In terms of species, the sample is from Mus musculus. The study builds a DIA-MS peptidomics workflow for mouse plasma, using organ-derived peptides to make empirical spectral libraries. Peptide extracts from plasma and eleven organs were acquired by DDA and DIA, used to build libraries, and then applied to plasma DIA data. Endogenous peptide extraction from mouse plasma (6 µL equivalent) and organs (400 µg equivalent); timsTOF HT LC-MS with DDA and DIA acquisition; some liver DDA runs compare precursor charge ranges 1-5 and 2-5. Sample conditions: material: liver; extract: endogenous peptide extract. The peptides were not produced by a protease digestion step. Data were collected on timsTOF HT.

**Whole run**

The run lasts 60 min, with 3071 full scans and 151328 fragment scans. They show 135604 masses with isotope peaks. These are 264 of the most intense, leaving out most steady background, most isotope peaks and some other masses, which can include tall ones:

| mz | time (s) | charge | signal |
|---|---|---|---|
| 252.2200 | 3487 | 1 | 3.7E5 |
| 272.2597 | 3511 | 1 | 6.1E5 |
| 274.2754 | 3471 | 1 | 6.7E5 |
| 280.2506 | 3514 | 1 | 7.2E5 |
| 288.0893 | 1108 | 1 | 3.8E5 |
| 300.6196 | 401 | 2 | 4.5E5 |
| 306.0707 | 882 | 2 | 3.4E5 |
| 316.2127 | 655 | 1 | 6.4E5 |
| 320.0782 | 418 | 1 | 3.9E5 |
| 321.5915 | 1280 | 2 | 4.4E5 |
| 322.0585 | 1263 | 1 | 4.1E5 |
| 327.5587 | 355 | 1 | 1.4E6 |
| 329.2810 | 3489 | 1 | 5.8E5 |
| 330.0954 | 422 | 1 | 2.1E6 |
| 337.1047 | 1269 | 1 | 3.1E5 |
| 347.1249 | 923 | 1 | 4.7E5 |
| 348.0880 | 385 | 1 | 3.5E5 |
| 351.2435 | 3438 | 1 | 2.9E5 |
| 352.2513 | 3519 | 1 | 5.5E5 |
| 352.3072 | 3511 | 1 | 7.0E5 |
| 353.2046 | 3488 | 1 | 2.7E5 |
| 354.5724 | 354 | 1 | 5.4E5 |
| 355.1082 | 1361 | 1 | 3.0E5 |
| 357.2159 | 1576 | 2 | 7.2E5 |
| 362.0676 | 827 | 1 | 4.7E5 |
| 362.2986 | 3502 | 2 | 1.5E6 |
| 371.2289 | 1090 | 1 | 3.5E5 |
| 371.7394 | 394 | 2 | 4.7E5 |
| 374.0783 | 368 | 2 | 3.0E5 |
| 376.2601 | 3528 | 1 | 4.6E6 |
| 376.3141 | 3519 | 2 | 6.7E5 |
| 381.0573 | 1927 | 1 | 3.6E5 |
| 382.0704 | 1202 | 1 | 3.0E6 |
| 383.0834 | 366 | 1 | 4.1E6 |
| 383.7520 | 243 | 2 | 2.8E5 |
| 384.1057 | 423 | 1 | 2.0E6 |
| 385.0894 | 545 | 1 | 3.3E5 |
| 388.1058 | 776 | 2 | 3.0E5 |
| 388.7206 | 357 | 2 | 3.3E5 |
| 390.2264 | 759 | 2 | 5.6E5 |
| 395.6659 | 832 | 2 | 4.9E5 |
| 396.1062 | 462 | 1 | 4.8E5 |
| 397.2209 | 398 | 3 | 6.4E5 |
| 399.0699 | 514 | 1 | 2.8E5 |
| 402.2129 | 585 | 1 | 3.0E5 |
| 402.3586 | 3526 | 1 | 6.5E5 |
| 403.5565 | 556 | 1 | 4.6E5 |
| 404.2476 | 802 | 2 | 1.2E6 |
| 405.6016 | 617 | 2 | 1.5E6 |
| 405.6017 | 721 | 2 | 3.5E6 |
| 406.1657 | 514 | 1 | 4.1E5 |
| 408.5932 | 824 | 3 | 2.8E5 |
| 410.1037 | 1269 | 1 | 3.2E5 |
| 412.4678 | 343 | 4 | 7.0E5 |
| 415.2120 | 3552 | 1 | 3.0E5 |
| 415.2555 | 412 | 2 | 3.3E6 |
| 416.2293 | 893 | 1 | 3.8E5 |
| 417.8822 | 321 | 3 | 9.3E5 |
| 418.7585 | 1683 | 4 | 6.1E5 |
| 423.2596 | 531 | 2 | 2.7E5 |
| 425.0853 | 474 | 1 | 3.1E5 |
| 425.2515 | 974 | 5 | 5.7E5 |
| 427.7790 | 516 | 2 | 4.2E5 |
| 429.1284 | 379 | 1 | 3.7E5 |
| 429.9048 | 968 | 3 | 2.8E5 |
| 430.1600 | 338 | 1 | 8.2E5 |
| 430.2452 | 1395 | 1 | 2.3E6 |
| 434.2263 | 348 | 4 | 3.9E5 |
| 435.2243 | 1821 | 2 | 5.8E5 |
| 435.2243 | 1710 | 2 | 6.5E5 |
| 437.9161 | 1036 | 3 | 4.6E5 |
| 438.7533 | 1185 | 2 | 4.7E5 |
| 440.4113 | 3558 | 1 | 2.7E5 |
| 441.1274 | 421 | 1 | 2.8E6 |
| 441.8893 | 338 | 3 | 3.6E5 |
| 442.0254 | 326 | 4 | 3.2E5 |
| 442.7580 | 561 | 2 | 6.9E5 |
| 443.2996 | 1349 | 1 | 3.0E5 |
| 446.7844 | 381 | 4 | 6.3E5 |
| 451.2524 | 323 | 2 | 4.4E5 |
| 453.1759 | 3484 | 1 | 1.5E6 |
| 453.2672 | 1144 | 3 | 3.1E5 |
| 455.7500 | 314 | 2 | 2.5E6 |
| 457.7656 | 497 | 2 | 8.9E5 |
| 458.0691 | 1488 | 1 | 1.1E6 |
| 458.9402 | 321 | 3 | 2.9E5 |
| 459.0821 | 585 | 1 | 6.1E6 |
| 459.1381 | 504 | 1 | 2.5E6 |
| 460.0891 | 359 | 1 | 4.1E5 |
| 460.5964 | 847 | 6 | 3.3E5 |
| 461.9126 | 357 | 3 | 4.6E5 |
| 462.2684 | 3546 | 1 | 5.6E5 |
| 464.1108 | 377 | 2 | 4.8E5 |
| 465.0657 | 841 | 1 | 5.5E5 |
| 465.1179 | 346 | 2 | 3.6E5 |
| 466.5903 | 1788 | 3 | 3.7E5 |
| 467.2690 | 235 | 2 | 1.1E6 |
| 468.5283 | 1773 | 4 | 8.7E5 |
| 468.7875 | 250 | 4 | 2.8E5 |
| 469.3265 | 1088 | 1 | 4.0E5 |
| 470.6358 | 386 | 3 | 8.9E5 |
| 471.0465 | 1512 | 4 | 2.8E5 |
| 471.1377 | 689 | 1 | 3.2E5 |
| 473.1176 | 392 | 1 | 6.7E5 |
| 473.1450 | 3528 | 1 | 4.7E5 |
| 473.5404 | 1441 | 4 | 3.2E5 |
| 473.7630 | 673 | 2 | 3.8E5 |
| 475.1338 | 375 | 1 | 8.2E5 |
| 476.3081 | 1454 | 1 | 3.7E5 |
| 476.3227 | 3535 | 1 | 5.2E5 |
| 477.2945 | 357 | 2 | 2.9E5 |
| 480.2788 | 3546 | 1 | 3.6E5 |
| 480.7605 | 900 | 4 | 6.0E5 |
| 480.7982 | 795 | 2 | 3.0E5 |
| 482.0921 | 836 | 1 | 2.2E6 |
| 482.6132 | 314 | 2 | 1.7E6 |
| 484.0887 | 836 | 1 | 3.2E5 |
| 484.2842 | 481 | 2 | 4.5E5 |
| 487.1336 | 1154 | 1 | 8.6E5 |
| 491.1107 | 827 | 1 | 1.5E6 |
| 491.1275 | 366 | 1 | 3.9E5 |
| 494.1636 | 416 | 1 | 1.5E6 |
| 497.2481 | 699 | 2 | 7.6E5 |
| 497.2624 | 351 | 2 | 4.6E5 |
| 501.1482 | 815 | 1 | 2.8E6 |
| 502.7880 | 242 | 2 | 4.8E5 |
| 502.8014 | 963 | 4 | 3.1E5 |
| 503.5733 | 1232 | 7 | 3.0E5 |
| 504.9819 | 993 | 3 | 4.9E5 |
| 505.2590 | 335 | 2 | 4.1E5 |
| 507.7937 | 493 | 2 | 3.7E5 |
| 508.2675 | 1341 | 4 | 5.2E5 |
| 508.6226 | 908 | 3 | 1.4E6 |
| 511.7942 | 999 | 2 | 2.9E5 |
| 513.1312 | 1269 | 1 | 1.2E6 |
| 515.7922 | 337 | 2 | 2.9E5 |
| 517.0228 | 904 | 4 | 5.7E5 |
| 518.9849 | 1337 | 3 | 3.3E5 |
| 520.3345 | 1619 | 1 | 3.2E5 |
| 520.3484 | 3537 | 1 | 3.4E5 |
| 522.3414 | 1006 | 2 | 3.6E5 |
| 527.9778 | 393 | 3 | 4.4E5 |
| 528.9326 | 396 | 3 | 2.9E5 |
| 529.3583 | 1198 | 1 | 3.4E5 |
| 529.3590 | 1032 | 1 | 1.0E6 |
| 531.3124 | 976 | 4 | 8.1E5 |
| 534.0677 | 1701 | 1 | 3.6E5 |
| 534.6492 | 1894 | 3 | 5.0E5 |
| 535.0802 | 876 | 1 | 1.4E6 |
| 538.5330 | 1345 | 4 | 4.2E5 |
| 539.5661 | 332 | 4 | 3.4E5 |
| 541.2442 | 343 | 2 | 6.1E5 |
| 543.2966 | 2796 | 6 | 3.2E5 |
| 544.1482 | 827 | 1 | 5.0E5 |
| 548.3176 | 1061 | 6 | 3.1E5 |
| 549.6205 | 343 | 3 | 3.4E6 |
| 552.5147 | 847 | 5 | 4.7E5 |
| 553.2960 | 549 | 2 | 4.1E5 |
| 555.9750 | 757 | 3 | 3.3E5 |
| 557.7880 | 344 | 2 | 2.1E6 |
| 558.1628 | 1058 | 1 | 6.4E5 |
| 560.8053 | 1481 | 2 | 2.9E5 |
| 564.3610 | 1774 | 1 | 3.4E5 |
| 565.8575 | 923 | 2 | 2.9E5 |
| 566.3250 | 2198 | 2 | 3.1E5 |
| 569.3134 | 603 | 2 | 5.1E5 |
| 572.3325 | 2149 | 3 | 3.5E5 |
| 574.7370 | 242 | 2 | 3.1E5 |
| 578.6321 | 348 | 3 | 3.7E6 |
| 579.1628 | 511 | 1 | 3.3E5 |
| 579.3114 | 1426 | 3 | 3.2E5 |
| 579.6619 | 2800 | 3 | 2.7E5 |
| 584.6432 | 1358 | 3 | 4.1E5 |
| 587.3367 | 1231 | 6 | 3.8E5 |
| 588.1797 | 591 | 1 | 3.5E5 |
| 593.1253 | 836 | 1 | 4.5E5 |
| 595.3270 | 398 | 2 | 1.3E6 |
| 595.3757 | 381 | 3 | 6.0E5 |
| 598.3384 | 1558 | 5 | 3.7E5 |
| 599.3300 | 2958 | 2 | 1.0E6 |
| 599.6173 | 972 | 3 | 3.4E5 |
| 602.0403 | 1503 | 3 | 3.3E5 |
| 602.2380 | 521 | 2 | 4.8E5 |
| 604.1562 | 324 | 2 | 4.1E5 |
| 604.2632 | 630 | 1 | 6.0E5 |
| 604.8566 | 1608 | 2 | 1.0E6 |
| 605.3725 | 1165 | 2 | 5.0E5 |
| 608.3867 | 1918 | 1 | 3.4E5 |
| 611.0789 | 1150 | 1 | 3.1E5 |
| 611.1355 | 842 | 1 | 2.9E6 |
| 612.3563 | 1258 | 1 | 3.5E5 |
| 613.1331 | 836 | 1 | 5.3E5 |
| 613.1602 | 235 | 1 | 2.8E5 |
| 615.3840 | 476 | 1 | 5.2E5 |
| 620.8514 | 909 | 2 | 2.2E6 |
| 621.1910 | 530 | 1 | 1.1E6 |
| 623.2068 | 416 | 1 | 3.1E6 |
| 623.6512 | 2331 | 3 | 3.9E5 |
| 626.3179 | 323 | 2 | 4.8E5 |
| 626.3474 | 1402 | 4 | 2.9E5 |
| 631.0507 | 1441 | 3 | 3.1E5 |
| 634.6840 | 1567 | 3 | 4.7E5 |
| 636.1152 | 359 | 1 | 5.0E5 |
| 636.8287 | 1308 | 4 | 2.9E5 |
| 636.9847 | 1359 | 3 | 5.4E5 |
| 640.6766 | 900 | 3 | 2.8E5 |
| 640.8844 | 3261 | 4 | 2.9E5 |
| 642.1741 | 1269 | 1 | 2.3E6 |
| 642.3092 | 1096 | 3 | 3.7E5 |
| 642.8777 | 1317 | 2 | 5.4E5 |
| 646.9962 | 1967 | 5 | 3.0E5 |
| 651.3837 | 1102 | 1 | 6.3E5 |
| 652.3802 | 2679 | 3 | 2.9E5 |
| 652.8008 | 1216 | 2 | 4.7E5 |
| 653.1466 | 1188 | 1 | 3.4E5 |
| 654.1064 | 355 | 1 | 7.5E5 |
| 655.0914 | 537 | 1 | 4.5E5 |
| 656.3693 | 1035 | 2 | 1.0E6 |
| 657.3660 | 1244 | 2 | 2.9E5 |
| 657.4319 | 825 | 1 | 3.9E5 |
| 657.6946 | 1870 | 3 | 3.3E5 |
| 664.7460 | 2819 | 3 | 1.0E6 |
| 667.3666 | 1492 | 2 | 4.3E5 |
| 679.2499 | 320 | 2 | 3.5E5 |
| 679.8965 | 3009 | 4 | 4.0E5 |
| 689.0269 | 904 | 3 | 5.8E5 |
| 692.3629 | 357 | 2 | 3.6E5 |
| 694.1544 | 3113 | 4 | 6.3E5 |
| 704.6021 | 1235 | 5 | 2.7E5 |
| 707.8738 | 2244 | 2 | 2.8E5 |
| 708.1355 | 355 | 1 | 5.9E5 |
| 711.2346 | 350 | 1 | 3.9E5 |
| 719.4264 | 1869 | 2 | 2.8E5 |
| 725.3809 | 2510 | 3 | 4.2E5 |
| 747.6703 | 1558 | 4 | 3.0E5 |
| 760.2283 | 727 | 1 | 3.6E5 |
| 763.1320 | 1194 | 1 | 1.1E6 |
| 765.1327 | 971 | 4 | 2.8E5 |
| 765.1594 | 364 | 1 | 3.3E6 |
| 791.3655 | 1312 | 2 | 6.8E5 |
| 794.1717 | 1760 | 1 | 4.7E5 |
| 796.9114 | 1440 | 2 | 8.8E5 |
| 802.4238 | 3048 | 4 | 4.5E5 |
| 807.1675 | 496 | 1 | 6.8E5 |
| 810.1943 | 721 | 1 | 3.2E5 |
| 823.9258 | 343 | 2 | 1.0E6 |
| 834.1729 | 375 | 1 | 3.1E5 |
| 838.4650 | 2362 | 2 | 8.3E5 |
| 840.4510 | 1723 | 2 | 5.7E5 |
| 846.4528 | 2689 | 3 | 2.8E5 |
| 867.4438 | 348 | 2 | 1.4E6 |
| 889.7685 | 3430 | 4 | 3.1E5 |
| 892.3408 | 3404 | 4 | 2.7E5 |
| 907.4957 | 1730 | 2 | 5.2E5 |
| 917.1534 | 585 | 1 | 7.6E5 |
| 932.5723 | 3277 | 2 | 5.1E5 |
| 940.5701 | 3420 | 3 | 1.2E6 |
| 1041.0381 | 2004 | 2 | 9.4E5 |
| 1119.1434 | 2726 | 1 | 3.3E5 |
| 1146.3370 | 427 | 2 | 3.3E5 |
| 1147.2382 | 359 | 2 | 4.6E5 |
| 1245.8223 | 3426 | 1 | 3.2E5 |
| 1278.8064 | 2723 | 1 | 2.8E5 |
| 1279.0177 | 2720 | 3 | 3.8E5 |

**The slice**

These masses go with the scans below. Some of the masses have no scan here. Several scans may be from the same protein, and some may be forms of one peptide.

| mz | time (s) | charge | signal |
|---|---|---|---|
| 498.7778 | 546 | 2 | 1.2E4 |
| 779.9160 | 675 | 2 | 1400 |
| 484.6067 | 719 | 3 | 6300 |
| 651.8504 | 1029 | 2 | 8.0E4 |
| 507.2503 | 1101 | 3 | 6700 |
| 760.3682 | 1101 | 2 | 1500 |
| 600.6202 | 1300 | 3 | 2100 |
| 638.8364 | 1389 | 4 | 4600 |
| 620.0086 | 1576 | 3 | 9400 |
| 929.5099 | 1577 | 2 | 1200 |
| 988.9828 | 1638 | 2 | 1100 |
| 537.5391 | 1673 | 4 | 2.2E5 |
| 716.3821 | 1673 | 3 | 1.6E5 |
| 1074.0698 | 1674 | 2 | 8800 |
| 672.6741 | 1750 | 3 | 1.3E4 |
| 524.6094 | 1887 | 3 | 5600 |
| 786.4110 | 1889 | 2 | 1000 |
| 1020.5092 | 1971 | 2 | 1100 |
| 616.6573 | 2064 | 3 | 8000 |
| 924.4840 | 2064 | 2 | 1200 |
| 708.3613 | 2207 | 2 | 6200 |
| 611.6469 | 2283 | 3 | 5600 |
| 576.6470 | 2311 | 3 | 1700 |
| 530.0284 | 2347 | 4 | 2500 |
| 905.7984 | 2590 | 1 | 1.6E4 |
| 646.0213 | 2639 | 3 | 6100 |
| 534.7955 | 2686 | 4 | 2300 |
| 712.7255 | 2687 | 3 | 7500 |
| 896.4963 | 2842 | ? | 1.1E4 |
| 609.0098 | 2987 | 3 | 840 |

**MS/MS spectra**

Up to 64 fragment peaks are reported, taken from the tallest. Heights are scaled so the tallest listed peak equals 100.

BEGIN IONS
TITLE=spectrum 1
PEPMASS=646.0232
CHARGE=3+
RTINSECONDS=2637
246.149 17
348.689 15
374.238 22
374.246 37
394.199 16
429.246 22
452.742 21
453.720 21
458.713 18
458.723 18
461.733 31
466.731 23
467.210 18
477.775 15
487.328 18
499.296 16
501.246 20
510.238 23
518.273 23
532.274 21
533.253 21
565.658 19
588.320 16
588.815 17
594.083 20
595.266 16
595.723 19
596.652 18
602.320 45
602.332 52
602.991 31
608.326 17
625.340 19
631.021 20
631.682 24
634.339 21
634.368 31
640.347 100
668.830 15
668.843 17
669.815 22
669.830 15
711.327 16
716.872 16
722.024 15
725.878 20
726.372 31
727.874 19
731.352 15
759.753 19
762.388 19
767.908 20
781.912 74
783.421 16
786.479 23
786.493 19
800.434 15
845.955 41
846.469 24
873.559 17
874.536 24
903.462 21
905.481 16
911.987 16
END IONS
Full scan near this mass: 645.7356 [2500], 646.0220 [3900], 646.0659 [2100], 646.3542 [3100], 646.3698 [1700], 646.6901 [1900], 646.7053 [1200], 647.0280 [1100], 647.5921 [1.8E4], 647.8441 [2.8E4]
What it could be: {"ERMKNQYLSWLIKNL": "99%"}
Source protein: Arylacetamide deacetylase (Aadac, Q99PG0)
Annotated peaks:
246.149: y2
374.238: y3
394.199: b6^2
466.731: b7-18^2
467.210: b7-17^2
487.328: y4
532.274: b8^2
640.347: parent-17^3
668.830: b10^2
781.912: b12^2
786.493: y6
845.955: b13^2

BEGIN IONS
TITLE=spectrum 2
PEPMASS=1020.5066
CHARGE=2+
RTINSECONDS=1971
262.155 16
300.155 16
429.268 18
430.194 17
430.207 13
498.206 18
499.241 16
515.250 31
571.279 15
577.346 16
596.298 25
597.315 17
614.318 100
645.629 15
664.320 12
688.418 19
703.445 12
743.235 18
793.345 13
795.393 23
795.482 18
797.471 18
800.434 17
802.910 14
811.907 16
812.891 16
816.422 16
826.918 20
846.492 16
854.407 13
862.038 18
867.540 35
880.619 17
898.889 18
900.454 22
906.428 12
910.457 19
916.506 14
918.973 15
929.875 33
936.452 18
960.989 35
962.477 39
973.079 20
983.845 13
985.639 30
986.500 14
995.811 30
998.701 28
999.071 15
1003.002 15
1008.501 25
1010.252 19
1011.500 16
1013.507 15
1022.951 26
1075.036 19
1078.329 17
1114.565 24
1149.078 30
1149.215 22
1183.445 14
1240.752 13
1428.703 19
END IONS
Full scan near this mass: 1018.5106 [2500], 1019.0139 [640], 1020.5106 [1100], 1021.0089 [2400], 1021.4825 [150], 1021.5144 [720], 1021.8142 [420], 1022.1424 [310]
What it could be: {"ALDTNVPSQQEGSHFPVLT": "90%"}
Source protein: Arylacetamide deacetylase (Aadac, Q99PG0)
Annotated peaks:
300.155: b3
429.268: y4
430.194: internal DTNV
515.250: b5
596.298: b6-18
614.318: b6
800.434: y7
811.907: y15-17^2
960.989: b18^2
986.500: y9
1011.500: parent-18^2
1114.565: y10

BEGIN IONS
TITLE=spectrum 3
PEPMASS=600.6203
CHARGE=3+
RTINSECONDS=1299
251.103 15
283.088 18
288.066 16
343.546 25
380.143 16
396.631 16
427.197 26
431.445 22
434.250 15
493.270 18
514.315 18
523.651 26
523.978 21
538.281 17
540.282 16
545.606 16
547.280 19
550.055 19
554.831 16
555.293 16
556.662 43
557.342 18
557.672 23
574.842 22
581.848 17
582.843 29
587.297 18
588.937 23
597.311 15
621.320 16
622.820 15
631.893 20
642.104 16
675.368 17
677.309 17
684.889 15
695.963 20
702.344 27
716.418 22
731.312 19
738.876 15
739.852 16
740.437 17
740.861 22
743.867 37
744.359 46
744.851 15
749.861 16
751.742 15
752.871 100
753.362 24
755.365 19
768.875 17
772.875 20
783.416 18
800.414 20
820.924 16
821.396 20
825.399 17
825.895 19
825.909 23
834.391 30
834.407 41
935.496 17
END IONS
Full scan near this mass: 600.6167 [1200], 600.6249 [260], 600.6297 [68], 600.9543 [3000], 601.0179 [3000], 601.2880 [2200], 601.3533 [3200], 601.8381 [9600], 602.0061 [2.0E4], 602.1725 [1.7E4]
What it could be: {"SYAKFSATPRYMTYN": "99%"}
Source protein: 26S proteasome regulatory subunit 7 (Psmc2, P46471)
Annotated peaks:
251.103: b2
380.143: y3-17
555.293: b10^2
597.311: b5
702.344: b12^2
739.852: y12^2
743.867: b13-18^2
744.359: b13-17^2
752.871: b13^2
755.365: b7
825.399: b14-18^2
825.895: b14-17^2
834.391: b14^2

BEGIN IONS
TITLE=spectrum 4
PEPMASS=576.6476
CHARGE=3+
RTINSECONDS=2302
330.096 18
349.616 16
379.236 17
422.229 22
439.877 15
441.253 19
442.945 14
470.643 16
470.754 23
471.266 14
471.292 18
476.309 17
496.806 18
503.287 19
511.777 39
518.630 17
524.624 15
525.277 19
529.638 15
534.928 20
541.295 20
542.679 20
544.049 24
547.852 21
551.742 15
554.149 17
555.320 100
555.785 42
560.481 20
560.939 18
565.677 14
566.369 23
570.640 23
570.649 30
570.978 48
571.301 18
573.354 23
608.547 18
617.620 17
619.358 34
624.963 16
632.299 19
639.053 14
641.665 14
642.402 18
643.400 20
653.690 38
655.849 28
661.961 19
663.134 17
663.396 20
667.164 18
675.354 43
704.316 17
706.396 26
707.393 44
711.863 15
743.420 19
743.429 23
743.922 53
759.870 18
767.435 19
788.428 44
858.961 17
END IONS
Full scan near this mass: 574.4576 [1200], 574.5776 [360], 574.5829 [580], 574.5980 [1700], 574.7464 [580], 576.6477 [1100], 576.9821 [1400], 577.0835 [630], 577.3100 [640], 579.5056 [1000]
What it could be: {"[Acetyl]-AEYLRLPHSLAM[Oxidation]IR": "90%"}
Source protein: Peroxisomal bifunctional enzyme (Ehhadh, Q9DBM2)
Annotated peaks:
422.229: y7^2
470.754: y8^2
511.777: b8^2
570.640: parent-18^3
570.978: parent-17^3
619.358: y5
675.354: b5
706.396: y6
711.863: b12-18^2
743.420: y12^2
788.428: b6

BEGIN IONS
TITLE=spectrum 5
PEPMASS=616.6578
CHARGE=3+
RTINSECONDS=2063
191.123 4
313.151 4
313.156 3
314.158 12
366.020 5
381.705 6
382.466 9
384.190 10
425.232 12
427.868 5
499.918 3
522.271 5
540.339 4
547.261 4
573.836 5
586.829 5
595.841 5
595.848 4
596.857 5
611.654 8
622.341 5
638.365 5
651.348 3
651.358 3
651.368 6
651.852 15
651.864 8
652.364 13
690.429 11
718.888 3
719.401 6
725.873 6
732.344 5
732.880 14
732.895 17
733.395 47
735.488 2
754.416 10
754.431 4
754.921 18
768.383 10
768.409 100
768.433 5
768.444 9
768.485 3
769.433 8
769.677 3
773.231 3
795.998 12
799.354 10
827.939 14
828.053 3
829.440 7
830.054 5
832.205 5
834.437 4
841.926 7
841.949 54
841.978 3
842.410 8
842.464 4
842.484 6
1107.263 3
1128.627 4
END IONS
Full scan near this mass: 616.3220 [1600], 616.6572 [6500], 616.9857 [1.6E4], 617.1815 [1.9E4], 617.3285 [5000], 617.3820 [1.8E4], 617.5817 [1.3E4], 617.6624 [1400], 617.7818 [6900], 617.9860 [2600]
What it could be: {"YLRGSGQARALQYAFF": "90%"}
Source protein: Peroxisomal bifunctional enzyme (Ehhadh, Q9DBM2)
Annotated peaks:
313.156: y2
381.705: b7^2
384.190: y3
522.271: b10-17^2
547.261: y4
651.358: b12^2
732.895: b13^2
768.409: b14^2
834.437: y15-17^2
841.949: b15^2
842.410: y7-17

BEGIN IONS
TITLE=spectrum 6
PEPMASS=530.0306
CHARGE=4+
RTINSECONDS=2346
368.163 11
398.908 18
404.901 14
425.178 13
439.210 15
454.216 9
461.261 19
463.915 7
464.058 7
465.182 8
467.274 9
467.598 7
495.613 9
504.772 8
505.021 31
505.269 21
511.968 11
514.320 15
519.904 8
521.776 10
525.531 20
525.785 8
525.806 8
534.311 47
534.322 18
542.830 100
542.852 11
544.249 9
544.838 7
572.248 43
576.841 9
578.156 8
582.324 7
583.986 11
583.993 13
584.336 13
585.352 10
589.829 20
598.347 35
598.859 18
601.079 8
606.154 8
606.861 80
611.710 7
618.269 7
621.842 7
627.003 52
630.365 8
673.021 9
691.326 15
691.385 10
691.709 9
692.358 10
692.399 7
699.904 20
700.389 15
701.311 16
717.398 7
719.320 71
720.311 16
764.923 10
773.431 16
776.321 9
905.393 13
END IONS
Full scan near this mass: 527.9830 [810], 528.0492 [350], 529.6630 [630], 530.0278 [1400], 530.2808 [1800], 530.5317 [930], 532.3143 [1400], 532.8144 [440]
What it could be: {"THEGFFWQGLWQRLRR": "99%"}
Source protein: F-box only protein 6 (Fbxo6, Q9QZN4)
Annotated peaks:
368.163: b3
404.901: y9^3
425.178: b4
504.772: y15^4
514.320: y7^2
525.531: parent-18^4
525.785: parent-18^4 iso1
534.311: y8-17^2
542.830: y8^2
544.249: a5
572.248: b5
583.986: y13^3
584.336: internal LWQR
598.347: y9-17^2
606.861: y9^2
627.003: y14^3
691.326: a6
691.385: y10-17^2
699.904: y10^2
701.311: b6-18
719.320: b6
764.923: y11-17^2
773.431: y11^2
905.393: b7

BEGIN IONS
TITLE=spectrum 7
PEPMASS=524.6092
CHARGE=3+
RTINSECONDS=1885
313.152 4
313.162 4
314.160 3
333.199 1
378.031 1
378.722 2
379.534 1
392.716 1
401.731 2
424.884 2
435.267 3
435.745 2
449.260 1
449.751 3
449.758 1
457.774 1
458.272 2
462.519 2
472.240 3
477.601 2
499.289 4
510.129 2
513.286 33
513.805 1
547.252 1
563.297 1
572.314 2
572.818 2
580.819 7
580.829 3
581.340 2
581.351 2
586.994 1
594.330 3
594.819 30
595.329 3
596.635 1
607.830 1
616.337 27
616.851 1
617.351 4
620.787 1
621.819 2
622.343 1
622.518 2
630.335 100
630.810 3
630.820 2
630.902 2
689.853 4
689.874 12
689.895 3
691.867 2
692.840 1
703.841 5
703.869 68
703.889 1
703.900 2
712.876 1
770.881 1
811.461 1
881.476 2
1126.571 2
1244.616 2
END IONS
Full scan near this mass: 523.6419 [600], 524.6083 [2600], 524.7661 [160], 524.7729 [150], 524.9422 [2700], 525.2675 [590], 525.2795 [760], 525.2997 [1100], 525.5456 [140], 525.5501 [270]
Relative to scan 5, this peptide measures about 276.15 Da lighter. Recurring here: scan 5's y2 and y4. Shifted by that mass, divided by the ion's charge: that scan's b12^2 to 513.286 (b10^2 here), b13^2 to 594.819 (b11^2 here), b14^2 to 630.335 (b12^2 here), b15^2 to 703.869 (b13^2 here).
What it could be: {"RGSGQARALQYAFF": "99%"}
Source protein: Peroxisomal bifunctional enzyme (Ehhadh, Q9DBM2)
Annotated peaks:
313.152: y2
392.716: b8^2
449.260: b9^2
513.286: b10^2
547.252: y4
594.819: b11^2
607.830: y10^2
621.819: b12-17^2
630.335: b12^2
703.869: b13^2

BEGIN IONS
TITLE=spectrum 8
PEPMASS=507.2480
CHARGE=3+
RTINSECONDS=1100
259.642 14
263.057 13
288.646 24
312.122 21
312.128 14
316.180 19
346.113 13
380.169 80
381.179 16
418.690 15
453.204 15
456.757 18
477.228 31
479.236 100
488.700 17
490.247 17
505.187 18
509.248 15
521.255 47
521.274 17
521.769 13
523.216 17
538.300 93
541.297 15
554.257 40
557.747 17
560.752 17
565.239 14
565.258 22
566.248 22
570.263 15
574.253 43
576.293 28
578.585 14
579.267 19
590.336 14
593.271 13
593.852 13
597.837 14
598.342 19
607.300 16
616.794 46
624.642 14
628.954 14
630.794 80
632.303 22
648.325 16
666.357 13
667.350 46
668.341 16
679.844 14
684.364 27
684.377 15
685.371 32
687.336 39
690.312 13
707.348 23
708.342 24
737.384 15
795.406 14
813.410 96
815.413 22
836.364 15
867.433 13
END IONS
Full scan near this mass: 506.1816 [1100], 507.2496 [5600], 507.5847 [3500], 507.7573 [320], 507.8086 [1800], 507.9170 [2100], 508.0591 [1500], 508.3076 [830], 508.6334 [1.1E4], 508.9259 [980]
What it could be: {"NQHVPMESSHLLQ": "99%"}
Source protein: Arylacetamide deacetylase (Aadac, Q99PG0)
Annotated peaks:
288.646: b5^2
312.128: internal SSH
380.169: b3
418.690: b7^2
453.204: b8-18^2
479.236: b4
521.255: y9^2
565.239: b10-18^2
574.253: b10^2
576.293: b5
630.794: b11^2
666.357: y6-18
667.350: y6-17
684.364: y6
687.336: b12^2
690.312: b6-17
795.406: y7-18
813.410: y7
836.364: b7

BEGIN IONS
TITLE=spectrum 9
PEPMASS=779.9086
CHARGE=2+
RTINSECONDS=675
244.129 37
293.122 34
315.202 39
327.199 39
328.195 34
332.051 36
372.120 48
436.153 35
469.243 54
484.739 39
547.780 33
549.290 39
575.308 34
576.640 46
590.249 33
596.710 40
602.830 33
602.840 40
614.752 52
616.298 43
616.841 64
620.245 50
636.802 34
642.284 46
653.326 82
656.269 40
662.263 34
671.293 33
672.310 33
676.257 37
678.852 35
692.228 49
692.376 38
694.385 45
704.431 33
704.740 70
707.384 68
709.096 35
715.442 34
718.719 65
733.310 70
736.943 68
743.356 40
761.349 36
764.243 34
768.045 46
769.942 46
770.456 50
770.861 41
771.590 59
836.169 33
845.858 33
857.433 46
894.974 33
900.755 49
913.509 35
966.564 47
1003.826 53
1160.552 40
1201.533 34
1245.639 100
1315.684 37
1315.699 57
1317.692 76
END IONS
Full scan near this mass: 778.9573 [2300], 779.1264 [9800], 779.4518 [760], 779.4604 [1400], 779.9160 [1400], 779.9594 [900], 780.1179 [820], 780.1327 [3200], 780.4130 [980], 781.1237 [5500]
What it could be: {"VSKPPAPTQPSPQPQ": "85%"}
Source protein: Pyruvate dehydrogenase protein X component, mitochondrial (Pdhx, Q8BKZ9)
Annotated peaks:
244.129: y2
315.202: b3
469.243: y4
653.326: y6
1315.699: b13

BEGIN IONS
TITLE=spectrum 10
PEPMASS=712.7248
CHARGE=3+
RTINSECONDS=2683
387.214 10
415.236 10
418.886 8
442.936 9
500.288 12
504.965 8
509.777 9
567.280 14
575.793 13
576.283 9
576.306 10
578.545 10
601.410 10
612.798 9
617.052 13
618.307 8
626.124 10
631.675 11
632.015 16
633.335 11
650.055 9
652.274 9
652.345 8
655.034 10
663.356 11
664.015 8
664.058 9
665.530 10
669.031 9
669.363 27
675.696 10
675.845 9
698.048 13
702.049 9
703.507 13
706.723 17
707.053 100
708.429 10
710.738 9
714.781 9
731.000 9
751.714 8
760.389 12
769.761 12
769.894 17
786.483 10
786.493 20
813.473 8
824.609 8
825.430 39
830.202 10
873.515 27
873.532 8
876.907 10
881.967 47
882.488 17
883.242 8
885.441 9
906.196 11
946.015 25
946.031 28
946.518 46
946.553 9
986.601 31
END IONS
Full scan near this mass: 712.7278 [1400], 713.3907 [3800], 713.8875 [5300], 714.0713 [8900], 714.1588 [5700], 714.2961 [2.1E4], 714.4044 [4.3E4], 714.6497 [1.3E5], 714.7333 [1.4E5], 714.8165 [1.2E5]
Against scan 1, this peptide measures about 200.10 Da heavier. The peaks in common include that scan's y6. Shifted by that mass, divided by the ion's charge: scan 1's b12^2 to 881.967 (b14^2 here), b13^2 to 946.015 (b15^2 here).
What it could be: {"LSERMKNQYLSWLIKNL": "90%"}
Source protein: Arylacetamide deacetylase (Aadac, Q99PG0)
Annotated peaks:
500.288: internal LSWL
567.280: b9-17^2
575.793: b9^2
675.845: b11^2
706.723: parent-18^3
707.053: parent-17^3
786.483: y6
825.430: b13^2
873.515: y7
881.967: b14^2
946.015: b15^2
946.518: b15^2 iso1
986.601: y8

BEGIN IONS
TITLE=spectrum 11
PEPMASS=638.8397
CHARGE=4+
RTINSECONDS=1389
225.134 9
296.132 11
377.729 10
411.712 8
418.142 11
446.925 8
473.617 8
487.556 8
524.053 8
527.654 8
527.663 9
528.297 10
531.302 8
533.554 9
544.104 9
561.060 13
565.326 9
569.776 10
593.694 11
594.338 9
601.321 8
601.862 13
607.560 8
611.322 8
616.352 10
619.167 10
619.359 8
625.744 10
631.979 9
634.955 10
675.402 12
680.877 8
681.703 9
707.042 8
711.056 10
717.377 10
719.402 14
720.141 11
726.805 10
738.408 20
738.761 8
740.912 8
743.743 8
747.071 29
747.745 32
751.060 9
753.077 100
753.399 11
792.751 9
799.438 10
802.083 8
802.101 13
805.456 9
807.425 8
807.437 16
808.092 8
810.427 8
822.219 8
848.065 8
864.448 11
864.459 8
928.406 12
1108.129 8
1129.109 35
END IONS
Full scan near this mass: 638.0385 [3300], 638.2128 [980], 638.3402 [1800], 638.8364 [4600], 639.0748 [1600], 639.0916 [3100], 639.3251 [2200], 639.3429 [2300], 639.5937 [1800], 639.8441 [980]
What it could be: {"AVNKVIKSYAKFSATPRYMTYN": "60%"}
Source protein: 26S proteasome regulatory subunit 7 (Psmc2, P46471), if the peptide is right
Annotated peaks:
601.862: b11^2
675.402: b12^2
719.402: b19^3
753.077: b20^3
807.437: b21^3
1129.109: b20^2

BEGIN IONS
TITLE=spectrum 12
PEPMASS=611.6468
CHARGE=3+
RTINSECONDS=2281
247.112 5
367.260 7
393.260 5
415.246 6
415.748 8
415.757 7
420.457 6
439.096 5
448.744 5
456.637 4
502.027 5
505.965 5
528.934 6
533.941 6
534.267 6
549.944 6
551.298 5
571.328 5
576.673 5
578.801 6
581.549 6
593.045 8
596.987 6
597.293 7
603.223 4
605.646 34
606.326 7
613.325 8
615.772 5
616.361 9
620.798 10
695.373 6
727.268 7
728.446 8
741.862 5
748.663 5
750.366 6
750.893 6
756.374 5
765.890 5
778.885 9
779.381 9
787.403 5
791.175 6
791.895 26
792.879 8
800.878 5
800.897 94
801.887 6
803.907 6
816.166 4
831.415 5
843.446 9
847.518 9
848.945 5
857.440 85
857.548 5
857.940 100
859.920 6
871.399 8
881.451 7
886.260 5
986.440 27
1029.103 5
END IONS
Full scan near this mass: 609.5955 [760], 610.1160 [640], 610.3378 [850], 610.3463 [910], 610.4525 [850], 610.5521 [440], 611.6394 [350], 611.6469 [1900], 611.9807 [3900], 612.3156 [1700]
What it could be: {"AGAVRDWDDPRLFTLT": "90%"}
Source protein: Glutamine--tRNA ligase (Qars1, Q8BML9)
Annotated peaks:
415.246: y7-18^2
415.748: y7-17^2
605.646: parent-18^3
728.446: internal PRLFTL
741.862: b13-17^2
750.366: b13^2
756.374: b7
791.895: b14-18^2
800.897: b14^2
847.518: y7
857.440: b15^2
857.940: b15^2 iso1
871.399: b8
881.451: y15^2
986.440: b9

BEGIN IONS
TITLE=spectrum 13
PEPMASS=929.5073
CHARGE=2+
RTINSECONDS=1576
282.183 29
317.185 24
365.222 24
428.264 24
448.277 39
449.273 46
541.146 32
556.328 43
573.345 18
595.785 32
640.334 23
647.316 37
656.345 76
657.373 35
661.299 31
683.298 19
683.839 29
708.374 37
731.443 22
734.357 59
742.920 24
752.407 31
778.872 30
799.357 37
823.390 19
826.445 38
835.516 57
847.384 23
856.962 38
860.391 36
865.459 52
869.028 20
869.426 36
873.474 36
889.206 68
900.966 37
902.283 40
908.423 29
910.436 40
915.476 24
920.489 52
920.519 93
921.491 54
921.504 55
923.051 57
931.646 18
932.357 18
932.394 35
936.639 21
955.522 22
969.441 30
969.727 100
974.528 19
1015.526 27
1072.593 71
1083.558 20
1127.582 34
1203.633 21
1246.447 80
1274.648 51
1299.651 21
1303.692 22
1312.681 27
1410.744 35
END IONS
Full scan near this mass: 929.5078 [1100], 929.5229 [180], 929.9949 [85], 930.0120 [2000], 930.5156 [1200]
What it could be: {"KWLQTEVQNPSVTSKI": "99%"}
Source protein: Bifunctional epoxide hydrolase 2 (Ephx2, P34914)
Annotated peaks:
428.264: b3
448.277: y4
556.328: b4
640.334: b5-17
656.345: b11^2
657.373: b5
731.443: y7
856.962: y15-17^2
865.459: y15^2
920.489: parent-18^2
955.522: y9-18
1072.593: y10
1127.582: b9
1410.744: b12

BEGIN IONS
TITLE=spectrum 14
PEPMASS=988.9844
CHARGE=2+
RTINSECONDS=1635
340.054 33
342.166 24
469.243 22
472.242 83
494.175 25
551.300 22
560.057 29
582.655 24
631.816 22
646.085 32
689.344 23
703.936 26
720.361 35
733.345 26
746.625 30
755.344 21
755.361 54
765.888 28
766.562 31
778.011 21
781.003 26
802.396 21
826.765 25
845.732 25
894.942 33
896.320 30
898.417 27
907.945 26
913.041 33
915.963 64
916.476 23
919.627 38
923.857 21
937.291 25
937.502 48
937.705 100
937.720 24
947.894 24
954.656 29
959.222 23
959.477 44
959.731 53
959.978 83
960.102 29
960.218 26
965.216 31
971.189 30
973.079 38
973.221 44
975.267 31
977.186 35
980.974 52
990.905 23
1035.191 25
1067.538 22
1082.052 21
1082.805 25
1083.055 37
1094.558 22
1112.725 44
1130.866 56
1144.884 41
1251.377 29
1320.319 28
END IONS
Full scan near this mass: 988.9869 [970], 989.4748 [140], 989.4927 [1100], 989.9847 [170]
What it could be: {"STPTGITDHIAQGPEPNLE": "90%"}
Source protein: OCIA domain-containing protein 1 (Ociad1, Q9CRD0)
Annotated peaks:
472.242: y4
631.816: b13-17^2
755.361: y7
894.942: y17^2
1067.538: y10
1094.558: b11

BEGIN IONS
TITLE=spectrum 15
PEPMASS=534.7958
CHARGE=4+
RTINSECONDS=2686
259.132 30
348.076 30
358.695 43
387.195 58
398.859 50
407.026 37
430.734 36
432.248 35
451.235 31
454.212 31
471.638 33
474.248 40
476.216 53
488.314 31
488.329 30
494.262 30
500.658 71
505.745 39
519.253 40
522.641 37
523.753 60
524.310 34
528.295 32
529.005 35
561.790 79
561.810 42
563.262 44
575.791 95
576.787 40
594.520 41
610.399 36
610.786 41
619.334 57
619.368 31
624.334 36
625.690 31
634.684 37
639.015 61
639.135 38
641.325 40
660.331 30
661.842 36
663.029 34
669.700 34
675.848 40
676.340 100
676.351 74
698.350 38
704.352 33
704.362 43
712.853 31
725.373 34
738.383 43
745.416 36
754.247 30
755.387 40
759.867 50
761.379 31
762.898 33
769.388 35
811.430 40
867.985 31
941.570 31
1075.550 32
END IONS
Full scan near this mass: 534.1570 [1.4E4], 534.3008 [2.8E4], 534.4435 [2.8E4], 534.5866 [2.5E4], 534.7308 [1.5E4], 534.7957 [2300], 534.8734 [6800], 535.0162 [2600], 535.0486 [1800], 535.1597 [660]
What it could be: {"LSERMKNQYLSWLIKNL": "90%"}
Source protein: Arylacetamide deacetylase (Aadac, Q99PG0)
Annotated peaks:
494.262: b8^2
575.791: b9^2
675.848: b11^2
745.416: b6
759.867: b12-18^2

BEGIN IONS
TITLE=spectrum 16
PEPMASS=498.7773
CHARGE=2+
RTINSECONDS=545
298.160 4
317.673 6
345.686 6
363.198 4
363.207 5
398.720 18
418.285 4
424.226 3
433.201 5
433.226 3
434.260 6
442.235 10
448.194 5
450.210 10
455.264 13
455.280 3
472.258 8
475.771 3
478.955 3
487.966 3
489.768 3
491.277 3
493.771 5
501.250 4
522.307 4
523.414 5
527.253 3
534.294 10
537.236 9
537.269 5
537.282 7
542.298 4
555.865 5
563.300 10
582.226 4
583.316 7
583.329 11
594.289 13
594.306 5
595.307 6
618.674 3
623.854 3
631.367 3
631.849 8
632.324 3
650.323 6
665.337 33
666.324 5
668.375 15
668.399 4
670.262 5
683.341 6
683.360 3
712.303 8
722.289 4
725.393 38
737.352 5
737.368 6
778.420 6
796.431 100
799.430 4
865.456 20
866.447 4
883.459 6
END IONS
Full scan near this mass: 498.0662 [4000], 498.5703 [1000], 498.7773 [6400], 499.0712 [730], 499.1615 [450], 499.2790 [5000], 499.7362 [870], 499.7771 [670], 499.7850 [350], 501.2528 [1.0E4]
What it could be: {"SLAGPHSSKL": "99%"}
Source protein: Peroxisomal bifunctional enzyme (Ehhadh, Q9DBM2)
Annotated peaks:
363.198: y7^2
398.720: y8^2
424.226: b9-18^2
433.226: b9^2
434.260: y4
455.264: y9^2
489.768: parent-18^2
563.300: b6
632.324: b7-18
650.323: b7
668.375: y6
725.393: y7
737.352: b8
778.420: y8-18
796.431: y8
865.456: b9

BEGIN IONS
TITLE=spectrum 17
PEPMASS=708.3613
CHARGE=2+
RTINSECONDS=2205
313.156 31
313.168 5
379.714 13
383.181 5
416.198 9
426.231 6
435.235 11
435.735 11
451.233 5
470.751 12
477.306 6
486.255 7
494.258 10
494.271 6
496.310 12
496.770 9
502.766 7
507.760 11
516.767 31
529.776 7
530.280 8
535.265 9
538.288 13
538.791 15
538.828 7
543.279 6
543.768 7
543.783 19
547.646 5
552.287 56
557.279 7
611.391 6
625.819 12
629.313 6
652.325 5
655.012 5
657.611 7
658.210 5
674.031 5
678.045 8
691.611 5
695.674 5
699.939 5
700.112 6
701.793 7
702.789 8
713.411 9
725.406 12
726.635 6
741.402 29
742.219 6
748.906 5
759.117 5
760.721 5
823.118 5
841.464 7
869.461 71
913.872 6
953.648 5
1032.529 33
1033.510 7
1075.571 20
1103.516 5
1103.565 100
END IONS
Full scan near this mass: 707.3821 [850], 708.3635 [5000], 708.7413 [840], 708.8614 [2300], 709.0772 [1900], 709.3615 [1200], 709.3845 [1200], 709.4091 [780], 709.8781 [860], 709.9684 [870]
Relative to scan 7, this peptide measures about 156.10 Da lighter. The peaks in common include scan 7's y2. Moved by the same mass, divided by the ion's charge: scan 7's b10^2 to 435.235 (b9^2 here), b11^2 to 516.767 (b10^2 here), b12^2 to 552.287 (b11^2 here), b13^2 to 625.819 (b12^2 here).
What it could be: {"GSGQARALQYAFF": "99%"}
Source protein: Peroxisomal bifunctional enzyme (Ehhadh, Q9DBM2)
Annotated peaks:
313.156: y2
426.231: b9-18^2
435.235: b9^2
435.735: b9^2 iso1
507.760: b10-18^2
516.767: b10^2
543.279: b11-18^2
543.768: b11-17^2
552.287: b11^2
557.279: b6
625.819: b12^2
713.411: a8
741.402: b8
841.464: a9
869.461: b9
1032.529: b10
1075.571: a11
1103.565: b11

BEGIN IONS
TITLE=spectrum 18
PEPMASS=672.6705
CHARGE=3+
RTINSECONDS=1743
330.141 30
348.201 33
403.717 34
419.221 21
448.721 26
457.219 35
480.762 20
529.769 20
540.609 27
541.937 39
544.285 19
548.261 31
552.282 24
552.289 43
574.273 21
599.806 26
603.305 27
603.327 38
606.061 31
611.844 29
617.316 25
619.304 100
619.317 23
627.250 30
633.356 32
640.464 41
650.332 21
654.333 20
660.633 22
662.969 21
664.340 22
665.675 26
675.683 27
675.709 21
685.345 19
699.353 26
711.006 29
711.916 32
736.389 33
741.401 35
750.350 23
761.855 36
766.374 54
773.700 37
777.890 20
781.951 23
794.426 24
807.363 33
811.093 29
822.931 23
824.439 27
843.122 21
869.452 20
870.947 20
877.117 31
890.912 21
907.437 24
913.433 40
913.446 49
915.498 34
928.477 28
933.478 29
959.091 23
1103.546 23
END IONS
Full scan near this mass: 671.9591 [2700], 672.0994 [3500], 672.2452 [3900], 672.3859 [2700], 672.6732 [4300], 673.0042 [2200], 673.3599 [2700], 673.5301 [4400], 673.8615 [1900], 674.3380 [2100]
Against scan 17, the neutral mass is about 600.28 Da heavier. The peaks in common include that scan's b8, b9, b11 and b11^2. Shifted by that mass: scan 17's y2 to 913.446 (y8 here).
What it could be: {"GSGQARALQYAFFAEKSAN": "90%"}
Source protein: Peroxisomal bifunctional enzyme (Ehhadh, Q9DBM2)
Annotated peaks:
330.141: b4
419.221: y4
457.219: y8^2
548.261: y5
552.282: b11^2
574.273: y10^2
617.316: b12-17^2
619.304: y6
699.353: b13^2
741.401: b8
766.374: y7
869.452: b9
913.446: y8
933.478: b18-18^2
1103.546: b11

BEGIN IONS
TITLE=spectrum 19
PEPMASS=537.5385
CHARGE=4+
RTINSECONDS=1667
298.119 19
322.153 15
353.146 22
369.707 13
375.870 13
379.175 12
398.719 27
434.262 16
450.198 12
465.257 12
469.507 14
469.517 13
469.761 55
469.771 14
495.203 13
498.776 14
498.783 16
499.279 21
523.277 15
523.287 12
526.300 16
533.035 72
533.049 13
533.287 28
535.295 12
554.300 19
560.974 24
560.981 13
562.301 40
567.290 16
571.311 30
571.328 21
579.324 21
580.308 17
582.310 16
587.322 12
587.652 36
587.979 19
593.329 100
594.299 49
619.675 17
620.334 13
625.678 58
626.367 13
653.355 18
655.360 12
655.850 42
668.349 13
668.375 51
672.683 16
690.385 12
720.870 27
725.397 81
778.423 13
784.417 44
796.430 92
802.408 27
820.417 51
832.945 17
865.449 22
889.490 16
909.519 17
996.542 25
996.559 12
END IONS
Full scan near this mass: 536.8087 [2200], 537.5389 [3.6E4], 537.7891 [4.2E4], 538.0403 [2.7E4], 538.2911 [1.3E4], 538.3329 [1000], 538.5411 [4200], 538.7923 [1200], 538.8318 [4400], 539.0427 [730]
Relative to scan 16, the neutral mass is about 1150.58 Da heavier. Recurring here: that scan's y4, y6, y7, y8 and y8^2.
What it could be: {"QGSPPLKEWQSLAGPHSSKL": "99%"}
Source protein: Peroxisomal bifunctional enzyme (Ehhadh, Q9DBM2)
Annotated peaks:
322.153: internal PHS
353.146: b4-17
379.175: internal GPHS
398.719: y8^2
434.262: y4
450.198: b5-17
469.507: y17^4
498.776: y10^2
523.277: y14^3
533.035: parent-18^4
533.287: parent-17^4
554.300: y5-17
560.974: y15^3
562.301: b6-18
567.290: b10-18^2
571.328: y5
580.308: b6
593.329: y16^3
625.678: y17^3
655.850: y12^2
668.375: y6
672.683: b19^3
690.385: b7-18
725.397: y7
778.423: y8-18
784.417: y14^2
796.430: y8
820.417: b8-17
889.490: y16^2
909.519: y9
996.542: y10

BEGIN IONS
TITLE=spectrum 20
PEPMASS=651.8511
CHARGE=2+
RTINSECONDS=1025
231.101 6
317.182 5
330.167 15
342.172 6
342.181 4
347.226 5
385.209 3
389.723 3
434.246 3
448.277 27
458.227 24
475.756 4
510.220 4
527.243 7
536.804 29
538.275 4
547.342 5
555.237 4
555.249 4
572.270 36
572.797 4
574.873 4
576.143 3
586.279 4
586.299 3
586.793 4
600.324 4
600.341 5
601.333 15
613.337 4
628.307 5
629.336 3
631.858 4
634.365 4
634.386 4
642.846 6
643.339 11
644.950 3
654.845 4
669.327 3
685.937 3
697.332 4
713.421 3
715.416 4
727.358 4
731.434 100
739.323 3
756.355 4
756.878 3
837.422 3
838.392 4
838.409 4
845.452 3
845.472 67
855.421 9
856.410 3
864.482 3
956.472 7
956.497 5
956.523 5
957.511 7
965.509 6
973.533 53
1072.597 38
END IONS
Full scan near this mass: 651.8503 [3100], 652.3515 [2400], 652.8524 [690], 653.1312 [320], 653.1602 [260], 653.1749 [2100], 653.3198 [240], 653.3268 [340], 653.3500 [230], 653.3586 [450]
Against scan 13, the neutral mass is about 555.31 Da lighter. Recurring here: scan 13's y4, y7 and y10. Moved by the same mass: scan 13's b9 to 572.270 (b5 here), b12 to 855.421 (b8 here).
What it could be: {"TEVQNPSVTSKI": "99%"}
Source protein: Bifunctional epoxide hydrolase 2 (Ephx2, P34914)
Annotated peaks:
231.101: b2
317.182: internal TSK
330.167: b3
342.181: internal VQN
347.226: y3
385.209: internal PSVT
448.277: y4
458.227: b4
536.804: y10^2
547.342: y5
555.237: b5-17
572.270: b5
586.299: b11^2
600.341: internal PSVTSK
601.333: y11^2
634.386: y6
642.846: parent-18^2
643.339: parent-17^2
669.327: b6
713.421: y7-18
731.434: y7
739.323: b7-17
756.355: b7
837.422: b8-18
838.392: b8-17
845.472: y8
855.421: b8
956.472: b9
956.497: y9-17
973.533: y9
1072.597: y10

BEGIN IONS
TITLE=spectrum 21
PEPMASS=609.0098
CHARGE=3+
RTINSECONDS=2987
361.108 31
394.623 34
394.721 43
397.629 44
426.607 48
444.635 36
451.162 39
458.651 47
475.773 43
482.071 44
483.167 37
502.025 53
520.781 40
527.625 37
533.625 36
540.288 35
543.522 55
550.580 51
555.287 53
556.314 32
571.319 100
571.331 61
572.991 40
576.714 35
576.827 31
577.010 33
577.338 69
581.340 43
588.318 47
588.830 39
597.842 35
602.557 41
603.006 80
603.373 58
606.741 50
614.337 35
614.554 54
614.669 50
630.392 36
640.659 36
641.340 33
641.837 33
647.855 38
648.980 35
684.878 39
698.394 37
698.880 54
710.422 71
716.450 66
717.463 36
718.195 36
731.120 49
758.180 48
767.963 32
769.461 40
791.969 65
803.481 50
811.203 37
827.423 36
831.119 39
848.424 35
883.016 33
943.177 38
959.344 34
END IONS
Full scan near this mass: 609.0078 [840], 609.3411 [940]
Against scan 4, this peptide measures about 97.09 Da heavier. Shifted by that mass, divided by the ion's charge: that scan's y5 to 716.450 (y6 here), y6 to 803.481 (y7 here), y12^2 to 791.969 (y13^2 here).
What it could be: {"[Acetyl]-AEYLRLPHSLAMIRL": "90%"}
Source protein: Peroxisomal bifunctional enzyme (Ehhadh, Q9DBM2)
Annotated peaks:
394.721: b6^2
555.287: b9^2
571.331: y14^3
603.006: parent-18^3
603.373: y5
710.422: y12^2
716.450: y6
791.969: y13^2
803.481: y7

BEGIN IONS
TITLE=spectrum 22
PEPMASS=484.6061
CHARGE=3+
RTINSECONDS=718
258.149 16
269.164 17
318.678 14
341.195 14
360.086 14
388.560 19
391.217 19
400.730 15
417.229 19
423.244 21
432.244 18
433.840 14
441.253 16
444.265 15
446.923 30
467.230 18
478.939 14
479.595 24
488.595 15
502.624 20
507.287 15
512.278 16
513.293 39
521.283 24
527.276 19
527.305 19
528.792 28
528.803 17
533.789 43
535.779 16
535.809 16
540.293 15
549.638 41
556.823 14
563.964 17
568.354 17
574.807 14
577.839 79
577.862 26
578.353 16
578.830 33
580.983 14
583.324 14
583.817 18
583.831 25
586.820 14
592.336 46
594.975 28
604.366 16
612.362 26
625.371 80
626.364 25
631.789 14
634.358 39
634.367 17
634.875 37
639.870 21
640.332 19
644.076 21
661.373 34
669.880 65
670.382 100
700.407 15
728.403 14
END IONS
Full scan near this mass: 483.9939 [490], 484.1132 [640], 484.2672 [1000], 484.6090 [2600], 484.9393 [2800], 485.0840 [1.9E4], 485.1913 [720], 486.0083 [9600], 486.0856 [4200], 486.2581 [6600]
What it could be: {"[Acetyl]-AANKGKSQGSLVLH": "90%"}
Source protein: Ras-related protein Ral-B (Ralb, Q9JIW9)
Annotated peaks:
269.164: y2
341.195: b7-18^2
423.244: y12^3
446.923: y13^3
467.230: b5-17
478.939: parent-17^3
513.293: y10^2
533.789: b11-18^2
568.354: y5
583.324: b12-18^2
583.817: b12-17^2
592.336: b12^2
612.362: b6
625.371: y6
634.358: y12^2
639.870: b13-18^2
661.373: y13-17^2
669.880: y13^2
670.382: y13^2 iso1

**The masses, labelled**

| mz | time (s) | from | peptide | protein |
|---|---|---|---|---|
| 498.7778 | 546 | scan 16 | SLAGPHSSKL | Ehhadh |
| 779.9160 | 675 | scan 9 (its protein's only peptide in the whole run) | VSKPPAPTQPSPQPQ | Pdhx (rests on one peptide) |
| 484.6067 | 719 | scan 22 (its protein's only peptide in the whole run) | [Acetyl]-AANKGKSQGSLVLH | Ralb (rests on one peptide) |
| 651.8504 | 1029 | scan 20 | TEVQNPSVTSKI | Ephx2 |
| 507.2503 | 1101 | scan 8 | NQHVPMESSHLLQ | Aadac |
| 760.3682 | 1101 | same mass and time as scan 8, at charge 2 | NQHVPMESSHLLQ | Aadac |
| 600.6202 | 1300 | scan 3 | SYAKFSATPRYMTYN | Psmc2 |
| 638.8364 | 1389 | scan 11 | AVNKVIKSYAKFSATPRYMTYN (uncertain) | Psmc2, if the peptide is right |
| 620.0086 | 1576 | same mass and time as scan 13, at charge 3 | KWLQTEVQNPSVTSKI | Ephx2 |
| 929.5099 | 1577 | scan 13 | KWLQTEVQNPSVTSKI | Ephx2 |
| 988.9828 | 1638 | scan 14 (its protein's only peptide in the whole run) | STPTGITDHIAQGPEPNLE | Ociad1 (rests on one peptide) |
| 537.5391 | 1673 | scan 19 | QGSPPLKEWQSLAGPHSSKL | Ehhadh |
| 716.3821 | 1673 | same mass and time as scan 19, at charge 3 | QGSPPLKEWQSLAGPHSSKL | Ehhadh |
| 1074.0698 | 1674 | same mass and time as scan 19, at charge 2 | QGSPPLKEWQSLAGPHSSKL | Ehhadh |
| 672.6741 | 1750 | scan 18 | GSGQARALQYAFFAEKSAN | Ehhadh |
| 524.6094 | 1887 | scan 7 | RGSGQARALQYAFF | Ehhadh |
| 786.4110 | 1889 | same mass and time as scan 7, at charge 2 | RGSGQARALQYAFF | Ehhadh |
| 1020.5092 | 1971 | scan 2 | ALDTNVPSQQEGSHFPVLT | Aadac |
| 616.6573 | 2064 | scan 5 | YLRGSGQARALQYAFF | Ehhadh |
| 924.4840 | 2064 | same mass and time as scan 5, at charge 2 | YLRGSGQARALQYAFF | Ehhadh |
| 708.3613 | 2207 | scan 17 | GSGQARALQYAFF | Ehhadh |
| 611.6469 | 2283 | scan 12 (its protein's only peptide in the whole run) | AGAVRDWDDPRLFTLT | Qars1 (rests on one peptide) |
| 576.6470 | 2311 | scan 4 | [Acetyl]-AEYLRLPHSLAM[Oxidation]IR | Ehhadh |
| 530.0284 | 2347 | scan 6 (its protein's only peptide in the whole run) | THEGFFWQGLWQRLRR | Fbxo6 (rests on one peptide) |
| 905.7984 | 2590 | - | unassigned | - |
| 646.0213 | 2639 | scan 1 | ERMKNQYLSWLIKNL | Aadac |
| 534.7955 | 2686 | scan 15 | LSERMKNQYLSWLIKNL | Aadac |
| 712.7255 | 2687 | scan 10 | LSERMKNQYLSWLIKNL | Aadac |
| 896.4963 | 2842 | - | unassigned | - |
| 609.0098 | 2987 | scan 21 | [Acetyl]-AEYLRLPHSLAMIRL | Ehhadh |

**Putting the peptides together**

- Scans 1, 2, 8, 10 and 15: 4 peptides of Arylacetamide deacetylase (Aadac, Q99PG0). These scans cover residues 223-241, 266-278 and 382-398 of its 398 residues.
- Scans 4, 5, 7, 16, 17, 18, 19 and 21: 8 peptides of Peroxisomal bifunctional enzyme (Ehhadh, Q9DBM2). These scans cover residues 2-16, 256-277 and 699-718 of its 718 residues.
- Scans 13 and 20: 2 peptides of Bifunctional epoxide hydrolase 2 (Ephx2, P34914). These scans cover residues 539-554 of its 554 residues.